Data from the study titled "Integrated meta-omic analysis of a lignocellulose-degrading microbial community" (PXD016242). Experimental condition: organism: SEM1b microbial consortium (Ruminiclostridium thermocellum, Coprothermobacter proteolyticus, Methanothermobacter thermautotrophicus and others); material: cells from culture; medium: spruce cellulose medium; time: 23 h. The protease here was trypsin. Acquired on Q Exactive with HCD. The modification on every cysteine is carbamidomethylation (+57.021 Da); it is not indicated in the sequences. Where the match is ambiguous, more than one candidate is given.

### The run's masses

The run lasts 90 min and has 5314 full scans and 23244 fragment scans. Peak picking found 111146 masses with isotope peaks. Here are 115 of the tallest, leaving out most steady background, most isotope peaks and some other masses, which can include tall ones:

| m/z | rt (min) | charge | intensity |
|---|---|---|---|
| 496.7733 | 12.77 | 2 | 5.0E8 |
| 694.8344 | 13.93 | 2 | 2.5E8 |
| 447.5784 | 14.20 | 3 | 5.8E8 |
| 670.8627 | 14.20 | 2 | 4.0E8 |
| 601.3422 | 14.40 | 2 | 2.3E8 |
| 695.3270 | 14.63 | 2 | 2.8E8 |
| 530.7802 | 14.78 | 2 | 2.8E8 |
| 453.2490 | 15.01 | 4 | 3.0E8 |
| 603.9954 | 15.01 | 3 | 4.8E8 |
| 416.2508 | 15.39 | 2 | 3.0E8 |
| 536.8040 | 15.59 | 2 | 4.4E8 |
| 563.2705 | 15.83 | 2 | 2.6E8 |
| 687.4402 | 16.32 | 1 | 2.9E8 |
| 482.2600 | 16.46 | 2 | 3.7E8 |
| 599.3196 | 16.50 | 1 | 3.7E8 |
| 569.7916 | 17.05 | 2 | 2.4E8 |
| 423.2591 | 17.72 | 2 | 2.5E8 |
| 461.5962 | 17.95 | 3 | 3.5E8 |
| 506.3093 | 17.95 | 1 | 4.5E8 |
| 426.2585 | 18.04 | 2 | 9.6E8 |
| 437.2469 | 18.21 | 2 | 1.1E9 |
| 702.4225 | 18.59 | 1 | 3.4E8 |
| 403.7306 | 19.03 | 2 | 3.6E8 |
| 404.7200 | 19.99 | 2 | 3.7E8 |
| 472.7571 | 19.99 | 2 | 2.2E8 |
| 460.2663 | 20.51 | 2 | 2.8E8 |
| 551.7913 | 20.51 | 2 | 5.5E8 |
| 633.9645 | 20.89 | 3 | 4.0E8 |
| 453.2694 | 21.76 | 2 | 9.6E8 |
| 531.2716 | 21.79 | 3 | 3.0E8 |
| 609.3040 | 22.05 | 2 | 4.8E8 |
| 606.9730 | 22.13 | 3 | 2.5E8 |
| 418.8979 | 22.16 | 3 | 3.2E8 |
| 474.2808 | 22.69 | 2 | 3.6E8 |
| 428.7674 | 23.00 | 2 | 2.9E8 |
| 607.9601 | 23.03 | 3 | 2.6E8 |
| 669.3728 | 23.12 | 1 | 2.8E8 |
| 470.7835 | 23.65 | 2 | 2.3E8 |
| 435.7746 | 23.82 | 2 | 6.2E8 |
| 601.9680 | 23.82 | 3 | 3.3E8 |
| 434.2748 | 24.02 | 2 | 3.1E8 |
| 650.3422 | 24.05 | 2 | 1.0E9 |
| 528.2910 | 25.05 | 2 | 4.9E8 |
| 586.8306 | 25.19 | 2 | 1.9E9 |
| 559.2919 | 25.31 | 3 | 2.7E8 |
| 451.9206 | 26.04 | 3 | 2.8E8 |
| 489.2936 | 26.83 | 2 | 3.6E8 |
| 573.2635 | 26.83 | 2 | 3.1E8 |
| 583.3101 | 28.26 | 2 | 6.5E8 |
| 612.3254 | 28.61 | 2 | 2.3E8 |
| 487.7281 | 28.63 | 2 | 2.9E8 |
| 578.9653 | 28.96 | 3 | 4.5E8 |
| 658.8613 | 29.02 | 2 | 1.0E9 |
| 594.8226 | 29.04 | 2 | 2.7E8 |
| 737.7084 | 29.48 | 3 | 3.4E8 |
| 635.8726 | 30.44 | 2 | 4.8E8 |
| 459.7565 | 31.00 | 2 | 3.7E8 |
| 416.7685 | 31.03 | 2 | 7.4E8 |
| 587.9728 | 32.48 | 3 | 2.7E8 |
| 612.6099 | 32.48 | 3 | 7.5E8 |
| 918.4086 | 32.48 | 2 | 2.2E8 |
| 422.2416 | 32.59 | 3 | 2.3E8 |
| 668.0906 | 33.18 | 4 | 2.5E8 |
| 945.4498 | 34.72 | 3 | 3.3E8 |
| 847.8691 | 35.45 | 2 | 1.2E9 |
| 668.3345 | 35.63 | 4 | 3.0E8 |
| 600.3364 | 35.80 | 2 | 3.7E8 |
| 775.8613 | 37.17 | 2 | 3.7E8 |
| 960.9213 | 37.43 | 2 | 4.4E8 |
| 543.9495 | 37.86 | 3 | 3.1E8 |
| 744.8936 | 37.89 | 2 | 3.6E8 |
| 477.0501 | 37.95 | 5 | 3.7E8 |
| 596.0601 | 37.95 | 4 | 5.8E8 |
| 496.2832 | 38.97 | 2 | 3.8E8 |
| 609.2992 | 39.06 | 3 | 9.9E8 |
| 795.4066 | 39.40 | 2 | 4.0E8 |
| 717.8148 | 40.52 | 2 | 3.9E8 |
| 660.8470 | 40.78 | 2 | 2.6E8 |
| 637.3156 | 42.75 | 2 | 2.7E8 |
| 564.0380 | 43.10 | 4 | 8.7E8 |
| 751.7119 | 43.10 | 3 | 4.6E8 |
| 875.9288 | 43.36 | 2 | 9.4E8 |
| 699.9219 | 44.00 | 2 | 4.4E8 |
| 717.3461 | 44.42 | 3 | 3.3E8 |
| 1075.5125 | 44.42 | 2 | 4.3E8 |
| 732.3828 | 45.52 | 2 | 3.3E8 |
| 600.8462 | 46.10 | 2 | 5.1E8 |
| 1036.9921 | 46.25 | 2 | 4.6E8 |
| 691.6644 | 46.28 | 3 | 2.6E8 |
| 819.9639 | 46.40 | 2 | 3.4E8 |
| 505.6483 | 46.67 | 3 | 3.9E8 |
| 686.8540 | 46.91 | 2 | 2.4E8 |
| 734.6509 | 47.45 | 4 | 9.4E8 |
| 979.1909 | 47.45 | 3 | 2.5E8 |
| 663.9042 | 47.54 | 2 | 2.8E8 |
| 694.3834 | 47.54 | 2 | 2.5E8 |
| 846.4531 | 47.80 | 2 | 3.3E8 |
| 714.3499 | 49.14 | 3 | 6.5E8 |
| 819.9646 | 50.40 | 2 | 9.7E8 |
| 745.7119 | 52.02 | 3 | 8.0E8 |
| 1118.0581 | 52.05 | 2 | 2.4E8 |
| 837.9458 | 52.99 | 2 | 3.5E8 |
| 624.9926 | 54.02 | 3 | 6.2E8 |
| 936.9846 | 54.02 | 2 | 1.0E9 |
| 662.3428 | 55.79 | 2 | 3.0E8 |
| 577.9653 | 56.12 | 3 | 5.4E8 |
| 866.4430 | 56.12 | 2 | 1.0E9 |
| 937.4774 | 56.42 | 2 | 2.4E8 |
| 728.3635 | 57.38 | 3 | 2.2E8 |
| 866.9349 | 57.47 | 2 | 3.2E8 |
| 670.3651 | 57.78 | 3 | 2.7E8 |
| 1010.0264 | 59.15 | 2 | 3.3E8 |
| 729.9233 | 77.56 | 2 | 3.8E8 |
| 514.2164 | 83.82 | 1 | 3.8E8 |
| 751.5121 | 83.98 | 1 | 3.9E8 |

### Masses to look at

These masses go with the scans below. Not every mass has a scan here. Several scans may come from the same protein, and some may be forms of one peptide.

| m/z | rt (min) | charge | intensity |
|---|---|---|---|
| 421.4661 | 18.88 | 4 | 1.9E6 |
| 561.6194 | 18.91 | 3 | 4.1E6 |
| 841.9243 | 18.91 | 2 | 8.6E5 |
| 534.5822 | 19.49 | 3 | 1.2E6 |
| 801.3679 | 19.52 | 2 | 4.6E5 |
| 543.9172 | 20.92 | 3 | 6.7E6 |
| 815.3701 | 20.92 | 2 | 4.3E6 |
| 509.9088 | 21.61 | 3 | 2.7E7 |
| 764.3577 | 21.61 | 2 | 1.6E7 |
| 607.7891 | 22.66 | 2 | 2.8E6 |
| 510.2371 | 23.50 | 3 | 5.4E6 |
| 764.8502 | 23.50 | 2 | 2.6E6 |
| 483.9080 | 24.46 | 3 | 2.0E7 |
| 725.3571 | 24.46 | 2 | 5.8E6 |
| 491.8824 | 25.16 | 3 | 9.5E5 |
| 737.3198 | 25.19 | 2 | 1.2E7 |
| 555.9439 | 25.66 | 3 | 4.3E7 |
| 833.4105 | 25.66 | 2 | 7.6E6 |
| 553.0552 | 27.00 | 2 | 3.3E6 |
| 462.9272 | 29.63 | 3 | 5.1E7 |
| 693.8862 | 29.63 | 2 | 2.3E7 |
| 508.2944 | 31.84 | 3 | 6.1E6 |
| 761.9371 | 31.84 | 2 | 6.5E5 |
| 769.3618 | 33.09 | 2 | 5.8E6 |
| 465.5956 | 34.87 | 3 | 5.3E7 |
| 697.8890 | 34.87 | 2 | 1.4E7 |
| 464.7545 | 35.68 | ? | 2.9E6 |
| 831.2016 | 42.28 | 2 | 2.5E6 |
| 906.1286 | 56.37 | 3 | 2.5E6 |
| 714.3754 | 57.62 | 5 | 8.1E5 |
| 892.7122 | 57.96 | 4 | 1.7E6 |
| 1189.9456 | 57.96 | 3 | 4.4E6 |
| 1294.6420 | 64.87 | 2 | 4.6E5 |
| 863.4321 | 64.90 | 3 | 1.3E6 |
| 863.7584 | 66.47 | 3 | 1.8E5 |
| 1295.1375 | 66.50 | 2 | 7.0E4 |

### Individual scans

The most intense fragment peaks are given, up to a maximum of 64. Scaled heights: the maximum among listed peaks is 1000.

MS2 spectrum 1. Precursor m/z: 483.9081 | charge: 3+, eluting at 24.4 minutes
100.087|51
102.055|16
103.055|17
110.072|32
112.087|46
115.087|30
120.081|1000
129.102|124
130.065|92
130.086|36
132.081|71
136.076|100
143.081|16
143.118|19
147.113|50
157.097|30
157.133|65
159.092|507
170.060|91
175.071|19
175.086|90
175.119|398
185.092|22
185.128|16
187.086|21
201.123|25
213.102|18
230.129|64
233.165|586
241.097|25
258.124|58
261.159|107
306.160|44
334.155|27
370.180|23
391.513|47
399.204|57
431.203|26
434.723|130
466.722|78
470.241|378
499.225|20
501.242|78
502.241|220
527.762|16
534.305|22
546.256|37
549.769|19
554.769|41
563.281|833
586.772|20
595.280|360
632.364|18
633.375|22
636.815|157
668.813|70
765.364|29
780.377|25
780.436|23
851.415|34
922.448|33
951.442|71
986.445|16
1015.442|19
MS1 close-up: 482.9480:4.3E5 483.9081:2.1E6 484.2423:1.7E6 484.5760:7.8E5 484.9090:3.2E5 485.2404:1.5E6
Annotation:
112.087: Imm-R-NH3
115.087: internal-AA-CO
120.081: Imm-F
143.081: internal-AA
159.092: Imm-W
175.119: y1
230.129: internal-WA-CO
233.165: a2
258.124: internal-WA
261.159: b2
306.160: internal-FW-CO
334.155: internal-FW
399.204: y7-CH4SO^2
431.203: y7^2
434.723: y8-CH4SO^2
466.722: y8^2
470.241: y9-CH4SO^2
501.242: y4
502.241: y9^2
563.281: y10-CH4SO^2
586.772: y10-NH3^2
595.280: y10^2
636.815: y11-CH4SO^2
668.813: y11^2
986.445: y9-NH3
ID: LFWAAGM(ox)RPNDR
Confidence: very high, 99%
Protein: Phenylacetate--CoA ligase (Cthe_2792, A3DJ62, Acetivibrio thermocellus)

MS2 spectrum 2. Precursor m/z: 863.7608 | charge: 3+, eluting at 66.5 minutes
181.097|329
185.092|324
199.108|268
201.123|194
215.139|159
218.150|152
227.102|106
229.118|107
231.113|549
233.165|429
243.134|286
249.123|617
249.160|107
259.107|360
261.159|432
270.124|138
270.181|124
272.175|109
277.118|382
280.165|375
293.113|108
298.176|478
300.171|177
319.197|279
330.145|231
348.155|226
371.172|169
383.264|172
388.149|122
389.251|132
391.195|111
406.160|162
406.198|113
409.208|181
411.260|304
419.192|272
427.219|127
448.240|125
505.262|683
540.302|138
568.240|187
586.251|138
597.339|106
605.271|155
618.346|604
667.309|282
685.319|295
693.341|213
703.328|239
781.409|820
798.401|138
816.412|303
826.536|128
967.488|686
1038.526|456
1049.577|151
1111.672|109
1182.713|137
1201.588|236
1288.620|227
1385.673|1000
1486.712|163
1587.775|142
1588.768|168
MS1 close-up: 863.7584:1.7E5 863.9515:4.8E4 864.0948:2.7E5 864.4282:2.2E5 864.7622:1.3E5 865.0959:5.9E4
Annotation:
181.097: internal-PT-H2O
185.092: internal-PS
199.108: internal-PT
201.123: y2-NH3
218.150: y2
227.102: internal-Q(deam)P
249.123: a2
259.107: b2-H2O
272.175: internal-IW-CO
277.118: b2
280.165: internal-PTV-H2O
298.176: internal-PTV
300.171: internal-IW
319.197: y3
330.145: internal-PSY-H2O
348.155: internal-PSY
388.149: b3-H2O
406.160: b3
411.260: internal-PTVI
419.192: internal-PSYA
427.219: internal-Q(deam)PTV
448.240: y4
505.262: y5
586.251: b5-H2O
597.339: internal-PTVIW
605.271: internal-PSYAW
618.346: y6
685.319: b6-H2O
693.341: y12^2
703.328: b6
781.409: y7
798.401: b7-H2O
816.412: b7
967.488: y8
1038.526: y9
1201.588: y10
1288.620: y11
1385.673: y12
1486.712: y13
1587.775: y14
1588.768: y14 isotope
ID: EFQ(deam)PTVIWTTPSYAWYLGETAK
Confidence: very high, 99%
Protein: Phenylacetate--CoA ligase (Cthe_2792, A3DJ62, Acetivibrio thermocellus)

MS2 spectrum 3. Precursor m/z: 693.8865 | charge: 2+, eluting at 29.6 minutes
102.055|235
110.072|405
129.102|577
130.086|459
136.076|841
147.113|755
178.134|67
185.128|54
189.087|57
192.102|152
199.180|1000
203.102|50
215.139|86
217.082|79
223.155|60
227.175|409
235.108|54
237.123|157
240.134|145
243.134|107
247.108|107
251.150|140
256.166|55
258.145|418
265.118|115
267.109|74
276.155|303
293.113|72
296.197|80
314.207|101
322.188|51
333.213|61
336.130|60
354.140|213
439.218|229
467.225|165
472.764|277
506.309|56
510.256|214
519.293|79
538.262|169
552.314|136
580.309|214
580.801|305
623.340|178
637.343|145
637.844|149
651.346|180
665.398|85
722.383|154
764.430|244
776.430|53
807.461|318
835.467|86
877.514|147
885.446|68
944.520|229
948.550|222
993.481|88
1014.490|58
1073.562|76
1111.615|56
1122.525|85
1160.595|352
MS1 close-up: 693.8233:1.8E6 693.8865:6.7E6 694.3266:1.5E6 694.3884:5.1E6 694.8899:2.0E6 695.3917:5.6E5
Annotation:
102.055: Imm-E
110.072: Imm-H
129.102: y1-H2O
130.086: y1-NH3
136.076: Imm-Y
147.113: y1
185.128: internal-LA
189.087: internal-SE-CO
199.180: a2
217.082: internal-SE
223.155: internal-HL-CO
227.175: b2
235.108: internal-AY
251.150: internal-HL
256.166: internal-ALA
258.145: y2-H2O
267.109: internal-EH
276.155: y2
293.113: internal-YE
296.197: b3-H2O
314.207: b3
322.188: internal-HLA
336.130: internal-SEH-H2O
354.140: internal-SEH
439.218: y3
467.225: internal-LSEH
472.764: y8^2
510.256: y4
552.314: a5
580.309: b5
580.801: y10^2
623.340: y5
637.343: y11^2
637.844: y11^2 isotope
764.430: b7
807.461: y7
877.514: b8
944.520: y8
948.550: b9
1073.562: y9
1111.615: b10
1160.595: y10
ID: LLSEHLALAYEK
Confidence: very high, 98%
Protein: Phenylacetate--CoA ligase (Cthe_2792, A3DJ62, Acetivibrio thermocellus)
Probably co-isolated: YTEGCSGIWSVK (2+, m/z 693.82): b2 265.118, y3 333.213, y4 519.293, y7 776.430, y9 993.481, y10 1122.525

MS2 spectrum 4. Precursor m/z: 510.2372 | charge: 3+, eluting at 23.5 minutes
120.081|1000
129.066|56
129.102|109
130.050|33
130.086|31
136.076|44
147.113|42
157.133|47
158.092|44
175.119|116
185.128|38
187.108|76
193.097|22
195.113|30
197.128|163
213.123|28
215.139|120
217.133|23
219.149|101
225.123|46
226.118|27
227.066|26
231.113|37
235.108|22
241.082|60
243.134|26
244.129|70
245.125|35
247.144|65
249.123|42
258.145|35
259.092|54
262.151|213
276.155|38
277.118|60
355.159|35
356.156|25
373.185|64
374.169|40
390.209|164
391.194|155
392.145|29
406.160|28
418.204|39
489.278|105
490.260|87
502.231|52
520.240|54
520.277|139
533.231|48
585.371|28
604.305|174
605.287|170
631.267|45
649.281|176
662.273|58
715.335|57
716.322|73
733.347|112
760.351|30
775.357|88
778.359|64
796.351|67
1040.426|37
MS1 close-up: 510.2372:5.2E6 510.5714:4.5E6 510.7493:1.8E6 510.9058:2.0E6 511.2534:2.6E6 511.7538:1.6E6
Annotation:
120.081: Imm-F
158.092: y1-NH3
175.119: y1
226.118: b2-H2O
241.082: internal-EE-H2O
244.129: b2
245.125: y2-NH3
249.123: internal-FE-CO
259.092: internal-EE
262.151: y2
277.118: internal-FE
373.185: b3-H2O
374.169: b3-NH3
391.194: b3
392.145: internal-DFE
406.160: internal-FEE
490.260: y4
502.231: b4-H2O
520.240: b4
605.287: y5
631.267: b5-H2O
649.281: b5
715.335: y6-H2O
716.322: y6-NH3
733.347: y6
796.351: b6
ID: KDFEEFQDVQ(deam)SR
Confidence: low, 55%
Runners-up: KDFEEFQ(deam)DVQSR, low, 40%
Protein: Phenylacetate--CoA ligase (Cthe_2792, A3DJ62, Acetivibrio thermocellus)

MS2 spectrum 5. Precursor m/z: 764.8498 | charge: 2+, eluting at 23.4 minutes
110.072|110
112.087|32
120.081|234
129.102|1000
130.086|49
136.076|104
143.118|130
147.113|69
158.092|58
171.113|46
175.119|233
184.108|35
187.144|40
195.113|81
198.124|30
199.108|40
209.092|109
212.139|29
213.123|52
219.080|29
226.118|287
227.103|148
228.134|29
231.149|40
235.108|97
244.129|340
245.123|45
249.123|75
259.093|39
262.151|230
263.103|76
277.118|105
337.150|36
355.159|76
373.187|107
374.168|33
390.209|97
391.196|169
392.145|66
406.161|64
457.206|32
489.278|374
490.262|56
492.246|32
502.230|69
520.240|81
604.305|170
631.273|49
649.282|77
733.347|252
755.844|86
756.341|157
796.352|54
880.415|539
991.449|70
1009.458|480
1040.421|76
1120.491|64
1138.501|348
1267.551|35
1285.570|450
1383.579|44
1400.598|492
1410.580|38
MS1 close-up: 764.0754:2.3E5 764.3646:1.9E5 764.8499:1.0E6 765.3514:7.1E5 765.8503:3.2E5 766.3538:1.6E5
Annotation:
112.087: Imm-R-NH3
120.081: Imm-F
158.092: y1-NH3
175.119: y1
226.118: b2-H2O
227.103: b2-NH3
228.134: internal-VQ
235.108: internal-DF-CO
244.129: b2
245.123: y2-NH3
249.123: internal-FE-CO
259.093: internal-EE
262.151: y2
263.103: internal-DF
277.118: internal-FE
373.187: b3-H2O
374.168: b3-NH3
390.209: y3
391.196: b3
392.145: internal-DFE
406.161: internal-FEE
489.278: y4
492.246: a4
502.230: b4-H2O
520.240: b4
604.305: y5
631.273: b5-H2O
649.282: b5
733.347: y6
755.844: parent-H2O^2
756.341: parent-NH3^2
796.352: b6
880.415: y7
991.449: y8-H2O
1009.458: y8
1040.421: b8
1120.491: y9-H2O
1138.501: y9
1267.551: b10
1285.570: y10
1383.579: y11-NH3
1400.598: y11
ID: KDFEEFQ(deam)DVQSR
Confidence: very high, 99%
Protein: Phenylacetate--CoA ligase (Cthe_2792, A3DJ62, Acetivibrio thermocellus)

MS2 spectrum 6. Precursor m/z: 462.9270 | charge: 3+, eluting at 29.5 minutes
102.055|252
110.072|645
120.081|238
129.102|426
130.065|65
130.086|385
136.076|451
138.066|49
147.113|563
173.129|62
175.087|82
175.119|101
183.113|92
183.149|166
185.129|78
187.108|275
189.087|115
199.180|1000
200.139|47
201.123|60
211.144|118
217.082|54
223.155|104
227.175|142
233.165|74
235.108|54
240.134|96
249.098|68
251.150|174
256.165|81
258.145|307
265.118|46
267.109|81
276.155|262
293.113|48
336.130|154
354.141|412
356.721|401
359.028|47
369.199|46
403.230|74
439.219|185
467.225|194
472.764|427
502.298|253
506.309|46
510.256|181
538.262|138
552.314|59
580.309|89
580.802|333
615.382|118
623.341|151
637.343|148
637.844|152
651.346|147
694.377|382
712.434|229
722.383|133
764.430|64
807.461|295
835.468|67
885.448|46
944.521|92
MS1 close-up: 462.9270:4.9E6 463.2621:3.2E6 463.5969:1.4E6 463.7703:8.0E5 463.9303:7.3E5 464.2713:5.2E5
Same neutral mass as scan 3, at another charge and at about the same time. Recurring here: that scan's y3, y4, y5, y7, y8, y8^2, y10^2 and y11^2.
Annotation:
102.055: Imm-E
110.072: Imm-H
129.102: y1-H2O
130.086: y1-NH3
136.076: Imm-Y
147.113: y1
173.129: internal-LS-CO
183.113: internal-LS-H2O
185.129: internal-LA
189.087: internal-SE-CO
199.180: a2
201.123: internal-LS
217.082: internal-SE
223.155: internal-HL-CO
227.175: b2
235.108: internal-AY
249.098: internal-EH-H2O
251.150: internal-HL
256.165: internal-ALA
258.145: y2-H2O
265.118: internal-YE-CO
267.109: internal-EH
276.155: y2
293.113: internal-YE
336.130: internal-SEH-H2O
354.141: internal-SEH
439.219: y3
467.225: internal-LSEH
472.764: y8^2
510.256: y4
552.314: a5
580.309: b5
580.802: y10^2
623.341: y5
637.343: y11^2
637.844: y11^2 isotope
694.377: y6
764.430: b7
807.461: y7
944.521: y8
ID: LLSEHLALAYEK
Confidence: very high, 99%
Protein: Phenylacetate--CoA ligase (Cthe_2792, A3DJ62, Acetivibrio thermocellus)
Probably co-isolated: DVPLVVER (2+, m/z 463.77): y1 175.119, y3 403.230, y4 502.298, y5 615.382, y6 712.434

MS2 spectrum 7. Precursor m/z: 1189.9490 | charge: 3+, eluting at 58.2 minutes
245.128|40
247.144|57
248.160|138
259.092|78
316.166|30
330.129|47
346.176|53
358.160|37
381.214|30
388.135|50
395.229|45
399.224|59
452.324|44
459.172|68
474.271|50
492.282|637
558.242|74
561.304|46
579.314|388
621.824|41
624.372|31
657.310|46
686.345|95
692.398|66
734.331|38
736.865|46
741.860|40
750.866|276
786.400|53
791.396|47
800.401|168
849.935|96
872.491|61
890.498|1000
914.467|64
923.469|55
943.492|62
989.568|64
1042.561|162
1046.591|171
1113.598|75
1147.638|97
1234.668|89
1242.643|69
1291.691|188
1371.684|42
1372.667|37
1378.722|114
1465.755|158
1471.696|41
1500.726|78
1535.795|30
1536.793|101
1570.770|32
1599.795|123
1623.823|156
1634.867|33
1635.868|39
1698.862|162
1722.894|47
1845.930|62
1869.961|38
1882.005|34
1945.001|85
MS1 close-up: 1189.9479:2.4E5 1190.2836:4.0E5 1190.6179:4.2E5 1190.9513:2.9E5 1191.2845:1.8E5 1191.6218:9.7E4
Annotation:
245.128: internal-PF
247.144: internal-VF
248.160: y2
259.092: internal-EE
330.129: internal-AEE
346.176: internal-PFT
358.160: internal-EEV
388.135: internal-EEE
395.229: y3
399.224: internal-LLGD
452.324: b4
459.172: internal-AEEE
474.271: y4-H2O
492.282: y4
561.304: y5-H2O
579.314: y5
621.824: b12^2
624.372: b6
686.345: b13^2
692.398: y6
741.860: b14-H2O^2
750.866: b14^2
791.396: b15-H2O^2
800.401: b15^2
849.935: b16^2
872.491: y8-H2O
890.498: y8
914.467: b17-H2O^2
923.469: b17^2
943.492: b9
989.568: y9
1042.561: b10
1046.591: y10
1113.598: b11
1147.638: y11
1234.668: y12
1242.643: b12
1291.691: y13
1371.684: b13
1378.722: y14
1465.755: y15
1500.726: b14
1535.795: b15-CH4SO
1536.793: y16
1599.795: b15
1623.823: y17
1634.867: b16-CH4SO
1635.868: b16-CH4SO isotope
1698.862: b16
1722.894: y18
1845.930: b17
1869.961: y19
1945.001: b18
ID: KPLLGDM(ox)TAVAEEEVVFVSASSGSTGVPTLSPFTK
Confidence: very high, 99%
Protein: Phenylacetate--CoA ligase (Cthe_2792, A3DJ62, Acetivibrio thermocellus)

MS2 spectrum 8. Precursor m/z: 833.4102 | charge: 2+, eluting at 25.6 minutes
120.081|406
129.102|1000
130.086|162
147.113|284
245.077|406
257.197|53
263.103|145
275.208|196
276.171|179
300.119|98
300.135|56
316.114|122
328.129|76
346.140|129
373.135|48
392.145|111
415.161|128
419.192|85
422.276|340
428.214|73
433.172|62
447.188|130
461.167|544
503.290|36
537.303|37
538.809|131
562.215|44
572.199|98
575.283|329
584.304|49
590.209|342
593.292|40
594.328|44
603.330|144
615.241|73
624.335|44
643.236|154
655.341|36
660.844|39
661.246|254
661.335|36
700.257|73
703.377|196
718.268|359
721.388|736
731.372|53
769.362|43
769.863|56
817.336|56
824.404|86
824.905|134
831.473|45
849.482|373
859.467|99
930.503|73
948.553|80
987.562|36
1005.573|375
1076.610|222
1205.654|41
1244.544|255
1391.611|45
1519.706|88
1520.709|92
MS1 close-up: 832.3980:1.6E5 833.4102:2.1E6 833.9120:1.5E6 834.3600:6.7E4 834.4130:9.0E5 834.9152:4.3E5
Annotation:
120.081: Imm-F
129.102: y1-H2O
130.086: y1-NH3
147.113: y1
245.077: internal-DE
257.197: y2-H2O
263.103: internal-FD
275.208: y2
276.171: internal-FK
300.119: internal-PSD
316.114: internal-DEA
328.129: b3-H2O
346.140: b3
373.135: internal-DEAG
392.145: internal-FDE
422.276: y3
428.214: internal-KPSD
433.172: a4
447.188: internal-PSDF
461.167: b4
503.290: y9^2
537.303: y4
538.809: y10^2
562.215: a5
572.199: b5-H2O
575.283: internal-PSDFK
590.209: b5
594.328: y11-H2O^2
603.330: y11^2
624.335: y5
643.236: b6-H2O
660.844: y12^2
661.246: b6
700.257: b7-H2O
703.377: y6-H2O
718.268: b7
721.388: y6
817.336: b8
824.404: parent-H2O^2
824.905: parent-H2O^2 isotope
831.473: y7-H2O
849.482: y7
948.553: y8
987.562: y9-H2O
1005.573: y9
1076.610: y10
1205.654: y11
1244.544: b12
1391.611: b13
1519.706: b14
1520.709: b14 isotope
ID: (pyro)-QSFDEAGVKPSDFKK
Confidence: very high, 99%
Protein: Phenylacetate--CoA ligase (Cthe_2792, A3DJ62, Acetivibrio thermocellus)

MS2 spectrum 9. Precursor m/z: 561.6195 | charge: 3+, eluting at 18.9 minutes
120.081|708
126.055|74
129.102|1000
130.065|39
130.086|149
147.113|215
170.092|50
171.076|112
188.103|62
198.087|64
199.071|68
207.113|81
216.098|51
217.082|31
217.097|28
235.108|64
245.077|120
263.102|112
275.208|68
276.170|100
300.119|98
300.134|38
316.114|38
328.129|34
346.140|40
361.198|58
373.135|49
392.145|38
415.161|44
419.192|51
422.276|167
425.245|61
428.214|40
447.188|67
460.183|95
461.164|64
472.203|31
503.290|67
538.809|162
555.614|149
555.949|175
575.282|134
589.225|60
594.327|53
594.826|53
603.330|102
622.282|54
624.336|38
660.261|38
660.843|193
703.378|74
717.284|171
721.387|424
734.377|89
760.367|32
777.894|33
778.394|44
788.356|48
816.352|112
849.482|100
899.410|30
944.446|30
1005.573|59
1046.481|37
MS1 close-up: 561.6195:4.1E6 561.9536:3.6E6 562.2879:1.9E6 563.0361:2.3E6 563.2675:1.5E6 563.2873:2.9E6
Against scan 8, this peptide measures about 17.03 Da heavier. Shared peaks include that scan's y5, y6, y7, y9, y9^2, y10^2, y11^2 and y12^2.
Annotation:
120.081: Imm-F
129.102: y1-H2O
130.086: y1-NH3
147.113: y1
188.103: a2
198.087: b2-H2O
199.071: b2-NH3
207.113: internal-SF-CO
216.098: b2
217.082: internal-DE-CO
217.097: internal-SF-H2O
235.108: internal-SF
245.077: internal-DE
263.102: internal-FD
275.208: y2
276.170: internal-FK
300.119: internal-PSD
316.114: internal-DEA
346.140: b3-NH3
361.198: y6^2
373.135: internal-DEAG
392.145: internal-FDE
422.276: y3
425.245: y7^2
428.214: internal-KPSD
447.188: internal-PSDF
460.183: b4-H2O
461.164: b4-NH3
503.290: y9^2
538.809: y10^2
555.614: parent-H2O^3
555.949: parent-H2O^3 isotope
575.282: internal-PSDFK
589.225: b5-H2O
594.327: y11-H2O^2
594.826: y11-H2O^2 isotope
603.330: y11^2
622.282: b12-H2O^2
624.336: y5
660.261: b6-H2O
660.843: y12^2
703.378: y6-H2O
717.284: b7-H2O
721.387: y6
734.377: y13^2
777.894: y14^2
778.394: y14^2 isotope
816.352: b8-H2O
849.482: y7
944.446: b9-H2O
1005.573: y9
ID: QSFDEAGVKPSDFKK
Confidence: very high, 99%
Protein: Phenylacetate--CoA ligase (Cthe_2792, A3DJ62, Acetivibrio thermocellus)

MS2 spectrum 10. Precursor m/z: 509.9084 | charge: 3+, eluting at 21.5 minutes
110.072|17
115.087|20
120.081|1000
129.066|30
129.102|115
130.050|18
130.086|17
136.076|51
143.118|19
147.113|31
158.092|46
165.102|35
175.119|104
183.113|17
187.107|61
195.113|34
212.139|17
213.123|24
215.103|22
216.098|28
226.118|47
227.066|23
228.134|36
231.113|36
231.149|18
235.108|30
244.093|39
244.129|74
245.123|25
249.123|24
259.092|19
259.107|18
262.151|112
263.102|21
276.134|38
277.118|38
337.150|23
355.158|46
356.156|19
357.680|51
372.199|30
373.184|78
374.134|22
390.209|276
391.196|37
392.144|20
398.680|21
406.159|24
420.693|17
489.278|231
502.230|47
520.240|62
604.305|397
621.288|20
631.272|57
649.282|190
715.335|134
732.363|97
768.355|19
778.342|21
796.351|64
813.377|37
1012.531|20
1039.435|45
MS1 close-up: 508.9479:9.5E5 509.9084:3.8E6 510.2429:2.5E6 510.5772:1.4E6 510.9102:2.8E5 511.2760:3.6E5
Compared with scan 5, this peptide measures about 0.98 Da lighter. Shared peaks include scan 5's b4, b5, b6, y1, y2, y3, y4 and y5. Moved by the same mass: scan 5's b8 to 1039.435, y6 to 732.363.
Annotation:
120.081: Imm-F
158.092: y1-NH3
175.119: y1
187.107: internal-DV-CO
215.103: internal-DV
216.098: internal-QS
226.118: b2-H2O
228.134: internal-VQ
235.108: internal-DF-CO
244.093: internal-QD
244.129: b2
245.123: y2-NH3
249.123: internal-FE-CO
259.092: internal-EE
259.107: internal-FE-H2O
262.151: y2
263.102: internal-DF
276.134: internal-FQ
277.118: internal-FE
357.680: y6-H2O^2
372.199: y3-H2O
373.184: b3-H2O
374.134: internal-DFE-H2O
390.209: y3
391.196: b3
392.144: internal-DFE
398.680: b6^2
406.159: internal-FEE
489.278: y4
502.230: b4-H2O
520.240: b4
604.305: y5
621.288: a5
631.272: b5-H2O
649.282: b5
715.335: y6-NH3
732.363: y6
768.355: a6
778.342: b6-H2O
796.351: b6
1039.435: b8
ID: KDFEEFQDVQSR
Confidence: very high, 99%
Protein: Phenylacetate--CoA ligase (Cthe_2792, A3DJ62, Acetivibrio thermocellus)

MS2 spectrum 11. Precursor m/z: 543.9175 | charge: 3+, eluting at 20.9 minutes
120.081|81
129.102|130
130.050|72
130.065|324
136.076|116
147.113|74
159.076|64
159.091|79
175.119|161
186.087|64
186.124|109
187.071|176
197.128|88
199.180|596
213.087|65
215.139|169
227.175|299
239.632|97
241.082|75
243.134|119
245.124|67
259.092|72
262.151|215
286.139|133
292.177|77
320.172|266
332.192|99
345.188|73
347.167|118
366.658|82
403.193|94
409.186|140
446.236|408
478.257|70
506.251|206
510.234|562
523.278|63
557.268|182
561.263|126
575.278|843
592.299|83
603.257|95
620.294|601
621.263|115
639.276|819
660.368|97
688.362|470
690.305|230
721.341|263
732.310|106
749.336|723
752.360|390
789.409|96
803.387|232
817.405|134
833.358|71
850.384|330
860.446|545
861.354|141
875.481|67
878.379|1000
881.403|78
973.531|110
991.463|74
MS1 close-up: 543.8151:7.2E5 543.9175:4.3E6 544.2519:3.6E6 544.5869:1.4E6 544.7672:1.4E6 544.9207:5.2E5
Annotation:
136.076: Imm-Y
159.091: Imm-W
175.119: y1
215.139: internal-EI-CO
241.082: internal-EE-H2O
243.134: internal-EI
245.124: y2-NH3
259.092: internal-EE
262.151: y2
292.177: a2
320.172: b2
345.188: y3-CH4SO
366.658: b5-NH3^2
409.186: y3
446.236: y4-CH4SO
478.257: a3
506.251: b3
510.234: y4
575.278: y5-CH4SO
592.299: a4
620.294: b4
621.263: y5-H2O
639.276: y5
688.362: y6-CH4SO
721.341: a5
732.310: b5-NH3
749.336: b5
752.360: y6
817.405: y7-CH4SO
850.384: a6
861.354: b6-NH3
878.379: b6
881.403: y7
991.463: b7
ID: RYWNEEIETM(ox)SR
Confidence: very high, 99%
Protein: Phenylacetate--CoA ligase (Cthe_2792, A3DJ62, Acetivibrio thermocellus)
Probably co-isolated: ILAESLQANK (2+, m/z 543.81): y1 147.113, b2 227.175, y3 332.192, y6 660.368, y7 789.409, y8 860.446, y9 973.531

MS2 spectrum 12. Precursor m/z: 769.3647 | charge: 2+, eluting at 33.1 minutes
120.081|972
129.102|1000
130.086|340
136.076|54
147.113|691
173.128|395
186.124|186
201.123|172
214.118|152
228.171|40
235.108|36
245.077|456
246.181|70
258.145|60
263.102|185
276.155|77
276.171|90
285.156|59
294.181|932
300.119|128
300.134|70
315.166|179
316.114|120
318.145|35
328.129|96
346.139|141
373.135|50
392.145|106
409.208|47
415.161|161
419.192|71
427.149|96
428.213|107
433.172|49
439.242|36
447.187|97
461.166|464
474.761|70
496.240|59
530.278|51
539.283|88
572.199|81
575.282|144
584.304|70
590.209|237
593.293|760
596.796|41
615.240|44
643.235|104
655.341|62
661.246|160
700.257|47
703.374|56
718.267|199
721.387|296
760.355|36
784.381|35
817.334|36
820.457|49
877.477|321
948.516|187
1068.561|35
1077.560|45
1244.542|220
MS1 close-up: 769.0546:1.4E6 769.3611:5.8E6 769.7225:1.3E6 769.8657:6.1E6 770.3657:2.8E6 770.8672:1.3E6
Compared with scan 8, this peptide measures about 128.09 Da lighter. Shared peaks include that scan's b3, b4, b5, b6, b7, b8, b12 and y1. Moved by the same mass: scan 8's y3 to 294.181 (y2 here), y4 to 409.208 (y3 here), y5 to 496.240 (y4 here), y6 to 593.293 (y5 here), y7 to 721.387 (y6 here).
Annotation:
120.081: Imm-F
129.102: y1-H2O
130.086: y1-NH3
147.113: y1
228.171: internal-VK
235.108: internal-SF
245.077: internal-DE
263.102: internal-FD
276.171: y2-H2O
294.181: y2
300.119: internal-PSD
316.114: internal-DEA
318.145: a3
328.129: b3-H2O
346.139: b3
373.135: internal-DEAG
392.145: internal-FDE
409.208: y3
428.213: internal-KPSD
433.172: a4
439.242: y8^2
447.187: internal-PSDF
461.166: b4
474.761: y9^2
496.240: y4
530.278: y10-H2O^2
539.283: y10^2
572.199: b5-H2O
575.282: y5-H2O
590.209: b5
593.293: y5
596.796: y11^2
643.235: b6-H2O
661.246: b6
700.257: b7-H2O
703.374: y6-H2O
718.267: b7
721.387: y6
760.355: parent-H2O^2
817.334: b8
820.457: y7
877.477: y8
948.516: y9
1077.560: y10
1244.542: b12
ID: (pyro)-QSFDEAGVKPSDFK
Confidence: very high, 99%
Protein: Phenylacetate--CoA ligase (Cthe_2792, A3DJ62, Acetivibrio thermocellus)

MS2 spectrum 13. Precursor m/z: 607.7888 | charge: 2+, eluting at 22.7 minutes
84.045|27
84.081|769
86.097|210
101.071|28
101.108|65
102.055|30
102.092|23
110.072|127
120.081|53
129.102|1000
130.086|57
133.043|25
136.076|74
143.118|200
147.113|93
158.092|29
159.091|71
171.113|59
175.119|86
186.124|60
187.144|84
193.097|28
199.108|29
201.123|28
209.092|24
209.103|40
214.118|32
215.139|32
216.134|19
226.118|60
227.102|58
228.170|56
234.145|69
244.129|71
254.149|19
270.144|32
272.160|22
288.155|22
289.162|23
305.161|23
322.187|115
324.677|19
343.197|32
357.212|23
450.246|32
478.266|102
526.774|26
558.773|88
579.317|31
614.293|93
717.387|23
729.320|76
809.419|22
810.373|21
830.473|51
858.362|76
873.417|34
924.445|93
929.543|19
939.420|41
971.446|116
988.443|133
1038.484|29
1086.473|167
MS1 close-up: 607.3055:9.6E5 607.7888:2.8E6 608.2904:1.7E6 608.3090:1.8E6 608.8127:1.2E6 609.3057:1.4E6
Annotation:
84.045: Imm-E-H2O
84.081: Imm-K-NH3
86.097: Imm-L/I
101.108: a1
102.055: Imm-E
120.081: Imm-F
136.076: Imm-Y
158.092: y1-NH3
175.119: y1
216.134: a2
226.118: b2-H2O
227.102: b2-NH3
244.129: b2
305.161: y2-NH3
322.187: y2
357.212: b3
614.293: y4
729.320: y5
858.362: y6
971.446: y7
1086.473: y8
ID: KDLEDYQ(deam)FR
Confidence: very low, 30%
Protein: Phenylacetate--CoA ligase (Cthe_2792, A3DJ62, Acetivibrio thermocellus), if the peptide is right

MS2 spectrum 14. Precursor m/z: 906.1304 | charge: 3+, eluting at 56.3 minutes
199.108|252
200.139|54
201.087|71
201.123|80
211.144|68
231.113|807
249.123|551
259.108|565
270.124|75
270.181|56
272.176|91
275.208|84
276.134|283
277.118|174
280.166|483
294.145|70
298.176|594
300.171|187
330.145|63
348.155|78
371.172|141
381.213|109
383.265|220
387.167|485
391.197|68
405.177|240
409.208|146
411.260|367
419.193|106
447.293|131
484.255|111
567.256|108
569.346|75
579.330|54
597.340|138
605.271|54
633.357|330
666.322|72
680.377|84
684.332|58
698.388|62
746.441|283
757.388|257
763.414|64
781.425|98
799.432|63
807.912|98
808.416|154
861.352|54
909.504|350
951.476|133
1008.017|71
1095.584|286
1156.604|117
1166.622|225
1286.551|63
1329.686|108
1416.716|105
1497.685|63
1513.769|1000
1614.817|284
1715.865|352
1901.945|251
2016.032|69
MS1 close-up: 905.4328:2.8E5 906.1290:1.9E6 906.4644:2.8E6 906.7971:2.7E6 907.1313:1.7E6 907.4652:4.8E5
Annotation:
199.108: internal-PT
200.139: internal-AK
201.123: internal-TV
249.123: a2
259.108: b2-H2O
272.176: internal-IW-CO
275.208: y2
276.134: internal-FQ
277.118: b2
280.166: internal-PTV-H2O
298.176: internal-PTV
300.171: internal-IW
330.145: internal-PSY-H2O
348.155: internal-PSY
387.167: b3-H2O
405.177: b3
411.260: internal-PTVI
419.193: internal-PSYA
447.293: y4
597.340: internal-PTVIW
605.271: internal-PSYAW
633.357: y6
684.332: b6-H2O
698.388: internal-PTVIWT
746.441: y7
757.388: y13^2
807.912: y14^2
808.416: y14^2 isotope
909.504: y8
951.476: y16^2
1008.017: y17^2
1095.584: y9
1156.604: y20^2
1166.622: y10
1329.686: y11
1416.716: y12
1513.769: y13
1614.817: y14
1715.865: y15
1901.945: y16
ID: EFQPTVIWTTPSYAWYLGETAKK
Confidence: very high, 99%
Protein: Phenylacetate--CoA ligase (Cthe_2792, A3DJ62, Acetivibrio thermocellus)

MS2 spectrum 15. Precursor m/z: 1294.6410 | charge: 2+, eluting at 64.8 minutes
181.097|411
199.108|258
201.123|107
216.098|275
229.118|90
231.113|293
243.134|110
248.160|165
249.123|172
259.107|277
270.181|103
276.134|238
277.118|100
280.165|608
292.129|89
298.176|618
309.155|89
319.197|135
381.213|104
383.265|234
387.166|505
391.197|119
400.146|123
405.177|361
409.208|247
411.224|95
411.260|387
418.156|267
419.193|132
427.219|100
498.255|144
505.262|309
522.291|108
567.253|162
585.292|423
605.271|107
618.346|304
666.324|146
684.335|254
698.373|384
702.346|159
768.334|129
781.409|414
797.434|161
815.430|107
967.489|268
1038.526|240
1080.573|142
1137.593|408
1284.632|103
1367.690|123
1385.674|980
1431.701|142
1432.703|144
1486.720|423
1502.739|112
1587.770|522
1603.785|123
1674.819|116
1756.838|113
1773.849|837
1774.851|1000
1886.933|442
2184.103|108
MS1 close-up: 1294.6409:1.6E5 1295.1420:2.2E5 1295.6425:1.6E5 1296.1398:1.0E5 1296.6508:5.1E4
Against scan 2, this peptide measures about 0.99 Da lighter. Shared peaks include that scan's y5, y6, y7, y8, y9, y12, y13 and y14. Moved by the same mass: scan 2's b3 to 405.177, b6 to 702.346, b7 to 815.430.
Annotation:
181.097: internal-PT-H2O
199.108: internal-PT
201.123: y2-NH3
249.123: a2
259.107: b2-H2O
276.134: internal-FQ
277.118: b2
280.165: internal-PTV-H2O
298.176: internal-PTV
319.197: y3
387.166: b3-H2O
405.177: b3
411.260: internal-PTVI
419.193: internal-PSYA
505.262: y5
605.271: internal-PSYAW
618.346: y6
684.335: b6-H2O
702.346: b6
768.334: internal-PSYAWY
781.409: y7
815.430: b7
967.489: y8
1038.526: y9
1385.674: y12
1486.720: y13
1587.770: y14
1603.785: b14-H2O
1773.849: y15
1774.851: y15 isotope
1886.933: y16
2184.103: y19
ID: EFQPTVIWTTPSYAWYLGETAK
Confidence: very high, 99%
Protein: Phenylacetate--CoA ligase (Cthe_2792, A3DJ62, Acetivibrio thermocellus)

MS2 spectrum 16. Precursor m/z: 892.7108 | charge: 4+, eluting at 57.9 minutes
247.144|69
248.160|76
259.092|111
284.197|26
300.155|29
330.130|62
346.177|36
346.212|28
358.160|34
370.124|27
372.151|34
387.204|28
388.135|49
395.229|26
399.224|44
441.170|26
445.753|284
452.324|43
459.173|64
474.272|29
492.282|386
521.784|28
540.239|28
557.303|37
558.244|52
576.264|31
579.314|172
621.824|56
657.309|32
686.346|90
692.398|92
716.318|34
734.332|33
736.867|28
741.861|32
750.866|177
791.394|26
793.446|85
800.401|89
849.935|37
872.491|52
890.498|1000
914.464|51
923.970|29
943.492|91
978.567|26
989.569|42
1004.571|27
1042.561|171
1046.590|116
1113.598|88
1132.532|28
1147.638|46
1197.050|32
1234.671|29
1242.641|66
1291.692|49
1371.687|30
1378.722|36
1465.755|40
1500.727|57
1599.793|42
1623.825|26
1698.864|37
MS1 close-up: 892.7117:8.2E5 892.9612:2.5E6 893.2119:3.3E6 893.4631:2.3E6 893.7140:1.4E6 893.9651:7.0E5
The same neutral mass as scan 7, in a different charge state and at about the same time. The peaks in common include scan 7's y9, y10, y11, y12, y13, y14, y15 and y17.
Annotation:
247.144: internal-VF
248.160: y2
259.092: internal-EE
284.197: internal-LLG
300.155: internal-VAE
330.130: internal-AEE
346.177: internal-PFT
346.212: internal-VVF
358.160: internal-EEV
370.124: internal-EEE-H2O
388.135: internal-EEE
395.229: y3
399.224: internal-LLGD
445.753: y8^2
452.324: b4
459.173: internal-AEEE
474.272: y4-H2O
492.282: y4
521.784: b10^2
557.303: b11^2
579.314: y5
621.824: b12^2
686.346: b13^2
692.398: y6
741.861: b14-H2O^2
750.866: b14^2
791.394: b15-H2O^2
793.446: y7
800.401: b15^2
849.935: b16^2
872.491: y8-H2O
890.498: y8
914.464: b17-H2O^2
943.492: b9
978.567: b10-CH4SO
989.569: y9
1042.561: b10
1046.590: y10
1113.598: b11
1147.638: y11
1234.671: y12
1242.641: b12
1291.692: y13
1371.687: b13
1378.722: y14
1465.755: y15
1500.727: b14
1599.793: b15
1623.825: y17
1698.864: b16
ID: KPLLGDM(ox)TAVAEEEVVFVSASSGSTGVPTLSPFTK
Confidence: very high, 99%
Protein: Phenylacetate--CoA ligase (Cthe_2792, A3DJ62, Acetivibrio thermocellus)

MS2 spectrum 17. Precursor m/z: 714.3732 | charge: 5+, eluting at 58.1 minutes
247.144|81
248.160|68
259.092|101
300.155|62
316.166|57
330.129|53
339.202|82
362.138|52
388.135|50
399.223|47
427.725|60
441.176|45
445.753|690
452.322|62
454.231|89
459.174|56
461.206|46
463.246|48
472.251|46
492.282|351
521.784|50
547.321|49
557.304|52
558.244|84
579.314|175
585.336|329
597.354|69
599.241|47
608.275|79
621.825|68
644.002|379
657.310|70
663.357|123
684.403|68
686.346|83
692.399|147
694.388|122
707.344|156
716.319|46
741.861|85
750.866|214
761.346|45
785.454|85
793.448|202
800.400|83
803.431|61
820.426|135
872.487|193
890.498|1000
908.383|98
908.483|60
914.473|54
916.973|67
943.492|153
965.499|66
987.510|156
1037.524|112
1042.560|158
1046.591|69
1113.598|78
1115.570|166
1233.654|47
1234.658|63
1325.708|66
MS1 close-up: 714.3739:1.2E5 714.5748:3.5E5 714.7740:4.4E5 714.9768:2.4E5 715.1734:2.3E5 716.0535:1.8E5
Same neutral mass as scan 7, in a different charge state and at about the same time. Recurring here: scan 7's b15^2, y2, y4, y5, y6, y8, y10 and y12.
Annotation:
247.144: internal-VF
248.160: y2
259.092: internal-EE
300.155: internal-VAE
330.129: internal-AEE
388.135: internal-EEE
399.223: internal-LLGD
427.725: b8-H2O^2
445.753: y8^2
452.322: b4
459.174: internal-AEEE
463.246: b9-H2O^2
472.251: b9^2
492.282: y4
521.784: b10^2
557.304: b11^2
579.314: y5
621.825: b12^2
686.346: b13^2
692.399: y6
741.861: b14-H2O^2
750.866: b14^2
793.448: y7
800.400: b15^2
872.487: y8-H2O
890.498: y8
914.473: b17-H2O^2
943.492: b9
1042.560: b10
1046.591: y10
1113.598: b11
1234.658: y12
ID: KPLLGDM(ox)TAVAEEEVVFVSASSGSTGVPTLSPFTK
Confidence: high, 90%
Protein: Phenylacetate--CoA ligase (Cthe_2792, A3DJ62, Acetivibrio thermocellus)

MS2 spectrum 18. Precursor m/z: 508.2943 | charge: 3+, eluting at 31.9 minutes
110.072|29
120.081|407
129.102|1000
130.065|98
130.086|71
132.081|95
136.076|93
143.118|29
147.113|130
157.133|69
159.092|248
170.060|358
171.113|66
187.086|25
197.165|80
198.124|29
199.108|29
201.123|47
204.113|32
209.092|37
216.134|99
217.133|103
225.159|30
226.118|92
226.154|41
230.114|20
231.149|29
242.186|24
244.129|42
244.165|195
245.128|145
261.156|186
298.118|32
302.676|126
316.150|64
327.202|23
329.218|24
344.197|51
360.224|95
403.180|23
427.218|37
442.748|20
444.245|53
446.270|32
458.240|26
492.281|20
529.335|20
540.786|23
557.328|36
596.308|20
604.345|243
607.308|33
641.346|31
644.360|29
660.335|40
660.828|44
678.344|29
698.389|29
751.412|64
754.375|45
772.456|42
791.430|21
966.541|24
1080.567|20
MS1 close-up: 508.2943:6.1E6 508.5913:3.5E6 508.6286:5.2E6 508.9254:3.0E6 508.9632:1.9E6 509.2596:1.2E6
Annotation:
120.081: Imm-F
129.102: y1-H2O
130.086: y1-NH3
147.113: y1
225.159: b2-NH3
242.186: b2
244.129: y2-NH3
261.156: y2
302.676: y5^2
316.150: internal-LSD
329.218: b3
344.197: internal-PFV
360.224: y3
403.180: internal-SDIS
427.218: b4-NH3
444.245: b4
458.240: internal-PFVN
529.335: a5
557.328: b5
604.345: y5
641.346: y11^2
644.360: b6
751.412: y6
772.456: b7
966.541: y8
ID: KLSDISKFPFVNK
Confidence: very high, 99%
Protein: Phenylacetate--CoA ligase (Cthe_2792, A3DJ62, Acetivibrio thermocellus)

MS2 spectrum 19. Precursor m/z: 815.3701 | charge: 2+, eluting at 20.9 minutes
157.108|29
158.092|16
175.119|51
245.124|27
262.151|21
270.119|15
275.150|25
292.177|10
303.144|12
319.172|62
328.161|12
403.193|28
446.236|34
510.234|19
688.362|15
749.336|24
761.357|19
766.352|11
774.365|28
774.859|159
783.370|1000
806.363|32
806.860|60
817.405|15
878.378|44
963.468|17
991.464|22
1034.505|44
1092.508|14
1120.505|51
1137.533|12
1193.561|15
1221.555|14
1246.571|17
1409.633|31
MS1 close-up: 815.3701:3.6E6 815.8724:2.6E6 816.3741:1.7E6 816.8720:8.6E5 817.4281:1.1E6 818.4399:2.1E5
Same neutral mass as scan 11, at another charge and at about the same time. Recurring here: scan 11's b5, b6, b7, y1, y2 and y4.
Annotation:
157.108: y1-H2O
158.092: y1-NH3
175.119: y1
245.124: y2-NH3
262.151: y2
292.177: a2
303.144: b2-NH3
446.236: y4-CH4SO
510.234: y4
688.362: y6-CH4SO
749.336: b5
783.370: parent-CH4SO^2
806.363: parent-H2O^2
806.860: parent-NH3^2
817.405: y7-CH4SO
878.378: b6
963.468: a7
991.464: b7
1092.508: a8
1120.505: b8
1193.561: a9
1221.555: b9
1246.571: y10-CH4SO
1409.633: y11-CH4SO
ID: RYWNEEIETM(ox)SR
Confidence: very high, 99%
Protein: Phenylacetate--CoA ligase (Cthe_2792, A3DJ62, Acetivibrio thermocellus)

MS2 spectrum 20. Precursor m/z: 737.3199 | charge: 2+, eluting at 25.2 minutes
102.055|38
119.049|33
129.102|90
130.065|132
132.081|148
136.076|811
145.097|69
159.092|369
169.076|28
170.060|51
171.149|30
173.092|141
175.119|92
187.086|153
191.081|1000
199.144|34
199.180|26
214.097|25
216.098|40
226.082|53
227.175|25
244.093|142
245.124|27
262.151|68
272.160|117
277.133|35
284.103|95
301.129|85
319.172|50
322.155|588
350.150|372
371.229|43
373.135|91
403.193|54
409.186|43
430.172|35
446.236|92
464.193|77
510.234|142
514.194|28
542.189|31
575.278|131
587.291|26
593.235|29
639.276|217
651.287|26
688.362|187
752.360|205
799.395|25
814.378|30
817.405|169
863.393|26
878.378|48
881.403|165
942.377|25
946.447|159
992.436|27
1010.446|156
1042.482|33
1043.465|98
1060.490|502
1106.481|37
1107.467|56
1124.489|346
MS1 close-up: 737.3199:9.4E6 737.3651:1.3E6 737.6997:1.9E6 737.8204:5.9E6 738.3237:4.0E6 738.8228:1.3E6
Against scan 19, the neutral mass is about 156.10 Da lighter. Shared peaks include that scan's y1, y2 and y4. Shifted by that mass: that scan's b5 to 593.235 (b4 here).
Annotation:
102.055: Imm-E
136.076: Imm-Y
159.092: Imm-W
175.119: y1
216.098: internal-NE-CO
226.082: internal-NE-H2O
244.093: internal-NE
245.124: y2-NH3
262.151: y2
301.129: internal-WN
322.155: a2
350.150: b2
373.135: internal-NEE
409.186: y3
430.172: internal-WNE
446.236: y4-CH4SO
464.193: b3
510.234: y4
575.278: y5-CH4SO
593.235: b4
639.276: y5
688.362: y6-CH4SO
752.360: y6
817.405: y7-CH4SO
863.393: y7-H2O
881.403: y7
946.447: y8-CH4SO
992.436: y8-H2O
1010.446: y8
1060.490: y9-CH4SO
1106.481: y9-H2O
1107.467: y9-NH3
1124.489: y9
ID: YWNEEIETM(ox)SR
Confidence: very high, 99%
Protein: Phenylacetate--CoA ligase (Cthe_2792, A3DJ62, Acetivibrio thermocellus)
Probably co-isolated: TAVVILADKEEVGSM(ox)GNTGM(ox)R (3+, m/z 737.37): b2 173.092, b3 272.160, b4 371.229, y6 651.287, y9 942.377

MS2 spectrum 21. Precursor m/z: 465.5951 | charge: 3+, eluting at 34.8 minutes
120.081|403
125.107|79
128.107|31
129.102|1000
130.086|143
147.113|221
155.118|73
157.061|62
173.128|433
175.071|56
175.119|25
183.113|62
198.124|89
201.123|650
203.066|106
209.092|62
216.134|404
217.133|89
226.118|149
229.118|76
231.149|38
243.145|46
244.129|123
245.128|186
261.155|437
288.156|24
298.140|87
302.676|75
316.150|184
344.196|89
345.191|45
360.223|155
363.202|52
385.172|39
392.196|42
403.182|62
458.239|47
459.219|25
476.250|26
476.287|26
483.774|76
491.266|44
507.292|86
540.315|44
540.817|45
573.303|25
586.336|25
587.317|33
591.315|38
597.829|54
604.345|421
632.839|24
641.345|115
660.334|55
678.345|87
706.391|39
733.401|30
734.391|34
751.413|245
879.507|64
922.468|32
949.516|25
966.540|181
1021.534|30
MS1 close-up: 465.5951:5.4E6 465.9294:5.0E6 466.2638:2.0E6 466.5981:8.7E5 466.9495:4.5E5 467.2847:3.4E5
Against scan 18, this peptide measures about 128.10 Da lighter. Shared peaks include that scan's y1, y2, y3, y5, y5^2, y6, y8 and y11^2. Moved by the same mass: that scan's b3 to 201.123 (b2 here), b4 to 316.150 (b3 here).
Annotation:
120.081: Imm-F
129.102: y1-H2O
130.086: y1-NH3
147.113: y1
173.128: a2
175.071: internal-SD-CO
183.113: b2-H2O
198.124: internal-SK-H2O
201.123: b2
203.066: internal-SD
216.134: internal-SK
217.133: internal-FP-CO
229.118: internal-DI
243.145: y2-H2O
244.129: y2-NH3
245.128: internal-FP
261.155: y2
288.156: a3
298.140: b3-H2O
302.676: y5^2
316.150: b3
344.196: internal-PFV
345.191: internal-SKF-H2O
360.223: y3
363.202: internal-SKF
392.196: internal-FPF
403.182: internal-SDIS
458.239: internal-PFVN
476.287: internal-ISKF
483.774: y8^2
491.266: internal-FPFV
507.292: y4
540.315: y9^2
540.817: y9^2 isotope
587.317: y5-NH3
597.829: y10^2
604.345: y5
641.345: y11^2
734.391: y6-NH3
751.413: y6
879.507: y7
949.516: y8-NH3
966.540: y8
ID: LSDISKFPFVNK
Confidence: very high, 99%
Protein: Phenylacetate--CoA ligase (Cthe_2792, A3DJ62, Acetivibrio thermocellus)

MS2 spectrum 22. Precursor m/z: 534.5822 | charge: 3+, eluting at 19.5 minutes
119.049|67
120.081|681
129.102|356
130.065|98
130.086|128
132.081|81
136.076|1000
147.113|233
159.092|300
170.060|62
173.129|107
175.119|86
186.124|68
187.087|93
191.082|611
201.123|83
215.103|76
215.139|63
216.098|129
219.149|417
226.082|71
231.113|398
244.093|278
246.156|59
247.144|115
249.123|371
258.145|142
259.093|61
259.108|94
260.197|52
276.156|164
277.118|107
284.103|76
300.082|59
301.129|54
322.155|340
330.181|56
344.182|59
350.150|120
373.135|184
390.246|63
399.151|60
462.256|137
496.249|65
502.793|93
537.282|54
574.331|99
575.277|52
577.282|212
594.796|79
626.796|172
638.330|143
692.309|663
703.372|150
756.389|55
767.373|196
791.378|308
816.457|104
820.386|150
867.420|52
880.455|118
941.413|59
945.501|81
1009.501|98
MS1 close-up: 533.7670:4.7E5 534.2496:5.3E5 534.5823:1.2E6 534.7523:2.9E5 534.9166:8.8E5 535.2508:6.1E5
Relative to scan 20, this peptide measures about 128.10 Da heavier. The peaks in common include that scan's b2. Moved by the same mass: scan 20's y2 to 390.246 (y3 here), y3 to 537.282 (y4 here), y4 to 638.330 (y5 here), y5 to 767.373 (y6 here), y6 to 880.455 (y7 here).
Annotation:
129.102: y1-H2O
130.086: y1-NH3
136.076: Imm-Y
147.113: y1
159.092: Imm-W
322.155: a2
344.182: internal-IET
350.150: b2
373.135: internal-NEE
390.246: y3
496.249: y8-H2O^2
537.282: y4
574.331: y5-CH4SO
594.796: y10-CH4SO^2
626.796: y10^2
638.330: y5
703.372: y6-CH4SO
767.373: y6
816.457: y7-CH4SO
880.455: y7
945.501: y8-CH4SO
1009.501: y8
ID: YWNEEIETM(ox)SRK
Confidence: very high, 99%
Protein: Phenylacetate--CoA ligase (Cthe_2792, A3DJ62, Acetivibrio thermocellus)

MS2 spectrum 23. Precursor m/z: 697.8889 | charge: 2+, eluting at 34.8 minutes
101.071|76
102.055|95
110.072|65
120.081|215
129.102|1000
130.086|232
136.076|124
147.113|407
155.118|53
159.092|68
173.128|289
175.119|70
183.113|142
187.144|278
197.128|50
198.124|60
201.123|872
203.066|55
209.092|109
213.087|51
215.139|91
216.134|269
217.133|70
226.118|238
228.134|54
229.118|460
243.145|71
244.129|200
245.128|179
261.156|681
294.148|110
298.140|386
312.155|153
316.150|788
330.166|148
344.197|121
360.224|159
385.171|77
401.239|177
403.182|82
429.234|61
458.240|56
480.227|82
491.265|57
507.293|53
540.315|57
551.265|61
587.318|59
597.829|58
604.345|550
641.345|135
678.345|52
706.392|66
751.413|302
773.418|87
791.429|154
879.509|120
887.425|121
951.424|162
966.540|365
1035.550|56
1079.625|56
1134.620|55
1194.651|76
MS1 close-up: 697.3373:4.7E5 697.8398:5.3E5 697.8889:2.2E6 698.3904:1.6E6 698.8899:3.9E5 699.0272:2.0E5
Same neutral mass as scan 21, in a different charge state and at about the same time. Recurring here: that scan's y4, y5, y6, y7, y8, y9^2, y10^2 and y11^2.
Annotation:
120.081: Imm-F
129.102: y1-H2O
130.086: y1-NH3
147.113: y1
173.128: a2
183.113: b2-H2O
198.124: internal-SK-H2O
201.123: b2
203.066: internal-SD
216.134: internal-SK
217.133: internal-FP-CO
229.118: internal-DI
243.145: y2-H2O
244.129: y2-NH3
245.128: internal-FP
261.156: y2
298.140: b3-H2O
316.150: b3
344.197: internal-PFV
360.224: y3
401.239: a4
403.182: internal-SDIS
429.234: b4
458.240: internal-PFVN
491.265: internal-FPFV
507.293: y4
540.315: y9^2
587.318: y5-NH3
597.829: y10^2
604.345: y5
641.345: y11^2
751.413: y6
773.418: b7-H2O
791.429: b7
879.509: y7
966.540: y8
1035.550: b9
1079.625: y9
1134.620: b10
1194.651: y10
ID: LSDISKFPFVNK
Confidence: very high, 99%
Protein: Phenylacetate--CoA ligase (Cthe_2792, A3DJ62, Acetivibrio thermocellus)

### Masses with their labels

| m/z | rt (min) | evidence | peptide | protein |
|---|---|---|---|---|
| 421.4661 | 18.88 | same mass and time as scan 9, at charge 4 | QSFDEAGVKPSDFKK | Phenylacetate--CoA ligase (A3DJ62) |
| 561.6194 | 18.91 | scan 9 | QSFDEAGVKPSDFKK | Phenylacetate--CoA ligase (A3DJ62) |
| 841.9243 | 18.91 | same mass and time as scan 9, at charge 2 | QSFDEAGVKPSDFKK | Phenylacetate--CoA ligase (A3DJ62) |
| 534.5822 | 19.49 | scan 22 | YWNEEIETM(ox)SRK | Phenylacetate--CoA ligase (A3DJ62) |
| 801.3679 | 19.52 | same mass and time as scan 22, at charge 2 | YWNEEIETM(ox)SRK | Phenylacetate--CoA ligase (A3DJ62) |
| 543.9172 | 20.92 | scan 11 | RYWNEEIETM(ox)SR | Phenylacetate--CoA ligase (A3DJ62) |
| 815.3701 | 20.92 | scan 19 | RYWNEEIETM(ox)SR | Phenylacetate--CoA ligase (A3DJ62) |
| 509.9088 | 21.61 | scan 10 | KDFEEFQDVQSR | Phenylacetate--CoA ligase (A3DJ62) |
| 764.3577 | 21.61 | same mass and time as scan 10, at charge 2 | KDFEEFQDVQSR | Phenylacetate--CoA ligase (A3DJ62) |
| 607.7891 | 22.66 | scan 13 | KDLEDYQ(deam)FR (only a guess) | Phenylacetate--CoA ligase (A3DJ62), if the peptide is right |
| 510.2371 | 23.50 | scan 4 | KDFEEFQDVQ(deam)SR (site uncertain) | Phenylacetate--CoA ligase (A3DJ62) |
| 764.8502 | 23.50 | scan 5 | KDFEEFQ(deam)DVQSR | Phenylacetate--CoA ligase (A3DJ62) |
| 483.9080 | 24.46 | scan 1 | LFWAAGM(ox)RPNDR | Phenylacetate--CoA ligase (A3DJ62) |
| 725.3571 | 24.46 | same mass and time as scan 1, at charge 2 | LFWAAGM(ox)RPNDR | Phenylacetate--CoA ligase (A3DJ62) |
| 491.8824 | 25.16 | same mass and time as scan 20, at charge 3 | YWNEEIETM(ox)SR | Phenylacetate--CoA ligase (A3DJ62) |
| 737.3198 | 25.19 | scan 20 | YWNEEIETM(ox)SR | Phenylacetate--CoA ligase (A3DJ62) |
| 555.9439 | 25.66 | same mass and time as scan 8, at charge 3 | (pyro)-QSFDEAGVKPSDFKK | Phenylacetate--CoA ligase (A3DJ62) |
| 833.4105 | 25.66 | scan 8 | (pyro)-QSFDEAGVKPSDFKK | Phenylacetate--CoA ligase (A3DJ62) |
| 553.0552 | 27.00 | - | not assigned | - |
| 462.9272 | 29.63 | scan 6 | LLSEHLALAYEK | Phenylacetate--CoA ligase (A3DJ62) |
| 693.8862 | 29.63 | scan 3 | LLSEHLALAYEK | Phenylacetate--CoA ligase (A3DJ62) |
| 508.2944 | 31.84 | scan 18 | KLSDISKFPFVNK | Phenylacetate--CoA ligase (A3DJ62) |
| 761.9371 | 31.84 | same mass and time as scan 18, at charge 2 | KLSDISKFPFVNK | Phenylacetate--CoA ligase (A3DJ62) |
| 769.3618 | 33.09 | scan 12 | (pyro)-QSFDEAGVKPSDFK | Phenylacetate--CoA ligase (A3DJ62) |
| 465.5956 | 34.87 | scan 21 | LSDISKFPFVNK | Phenylacetate--CoA ligase (A3DJ62) |
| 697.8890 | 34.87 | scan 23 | LSDISKFPFVNK | Phenylacetate--CoA ligase (A3DJ62) |
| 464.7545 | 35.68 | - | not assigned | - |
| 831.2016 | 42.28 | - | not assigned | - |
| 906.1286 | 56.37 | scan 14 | EFQPTVIWTTPSYAWYLGETAKK | Phenylacetate--CoA ligase (A3DJ62) |
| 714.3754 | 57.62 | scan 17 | KPLLGDM(ox)TAVAEEEVVFVSASSGSTGVPTLSPFTK | Phenylacetate--CoA ligase (A3DJ62) |
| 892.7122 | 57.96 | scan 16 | KPLLGDM(ox)TAVAEEEVVFVSASSGSTGVPTLSPFTK | Phenylacetate--CoA ligase (A3DJ62) |
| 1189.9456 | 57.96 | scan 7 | KPLLGDM(ox)TAVAEEEVVFVSASSGSTGVPTLSPFTK | Phenylacetate--CoA ligase (A3DJ62) |
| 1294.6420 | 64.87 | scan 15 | EFQPTVIWTTPSYAWYLGETAK | Phenylacetate--CoA ligase (A3DJ62) |
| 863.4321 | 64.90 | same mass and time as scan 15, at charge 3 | EFQPTVIWTTPSYAWYLGETAK | Phenylacetate--CoA ligase (A3DJ62) |
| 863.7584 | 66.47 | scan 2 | EFQ(deam)PTVIWTTPSYAWYLGETAK | Phenylacetate--CoA ligase (A3DJ62) |
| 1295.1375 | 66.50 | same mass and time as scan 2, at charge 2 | EFQ(deam)PTVIWTTPSYAWYLGETAK | Phenylacetate--CoA ligase (A3DJ62) |

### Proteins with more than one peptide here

- Scans 1, 2, 3, 4, 5, 6, 7, 8, 9, 10, 11, 12, 14, 15, 16, 17, 18, 19, 20, 21, 22 and 23: 13 peptides of Phenylacetate--CoA ligase (Cthe_2792, A3DJ62, Acetivibrio thermocellus). These scans cover residues 5-17, 26-37, 43-69, 79-137 and 180-202 of its 440 residues. Scan 13 may belong here too.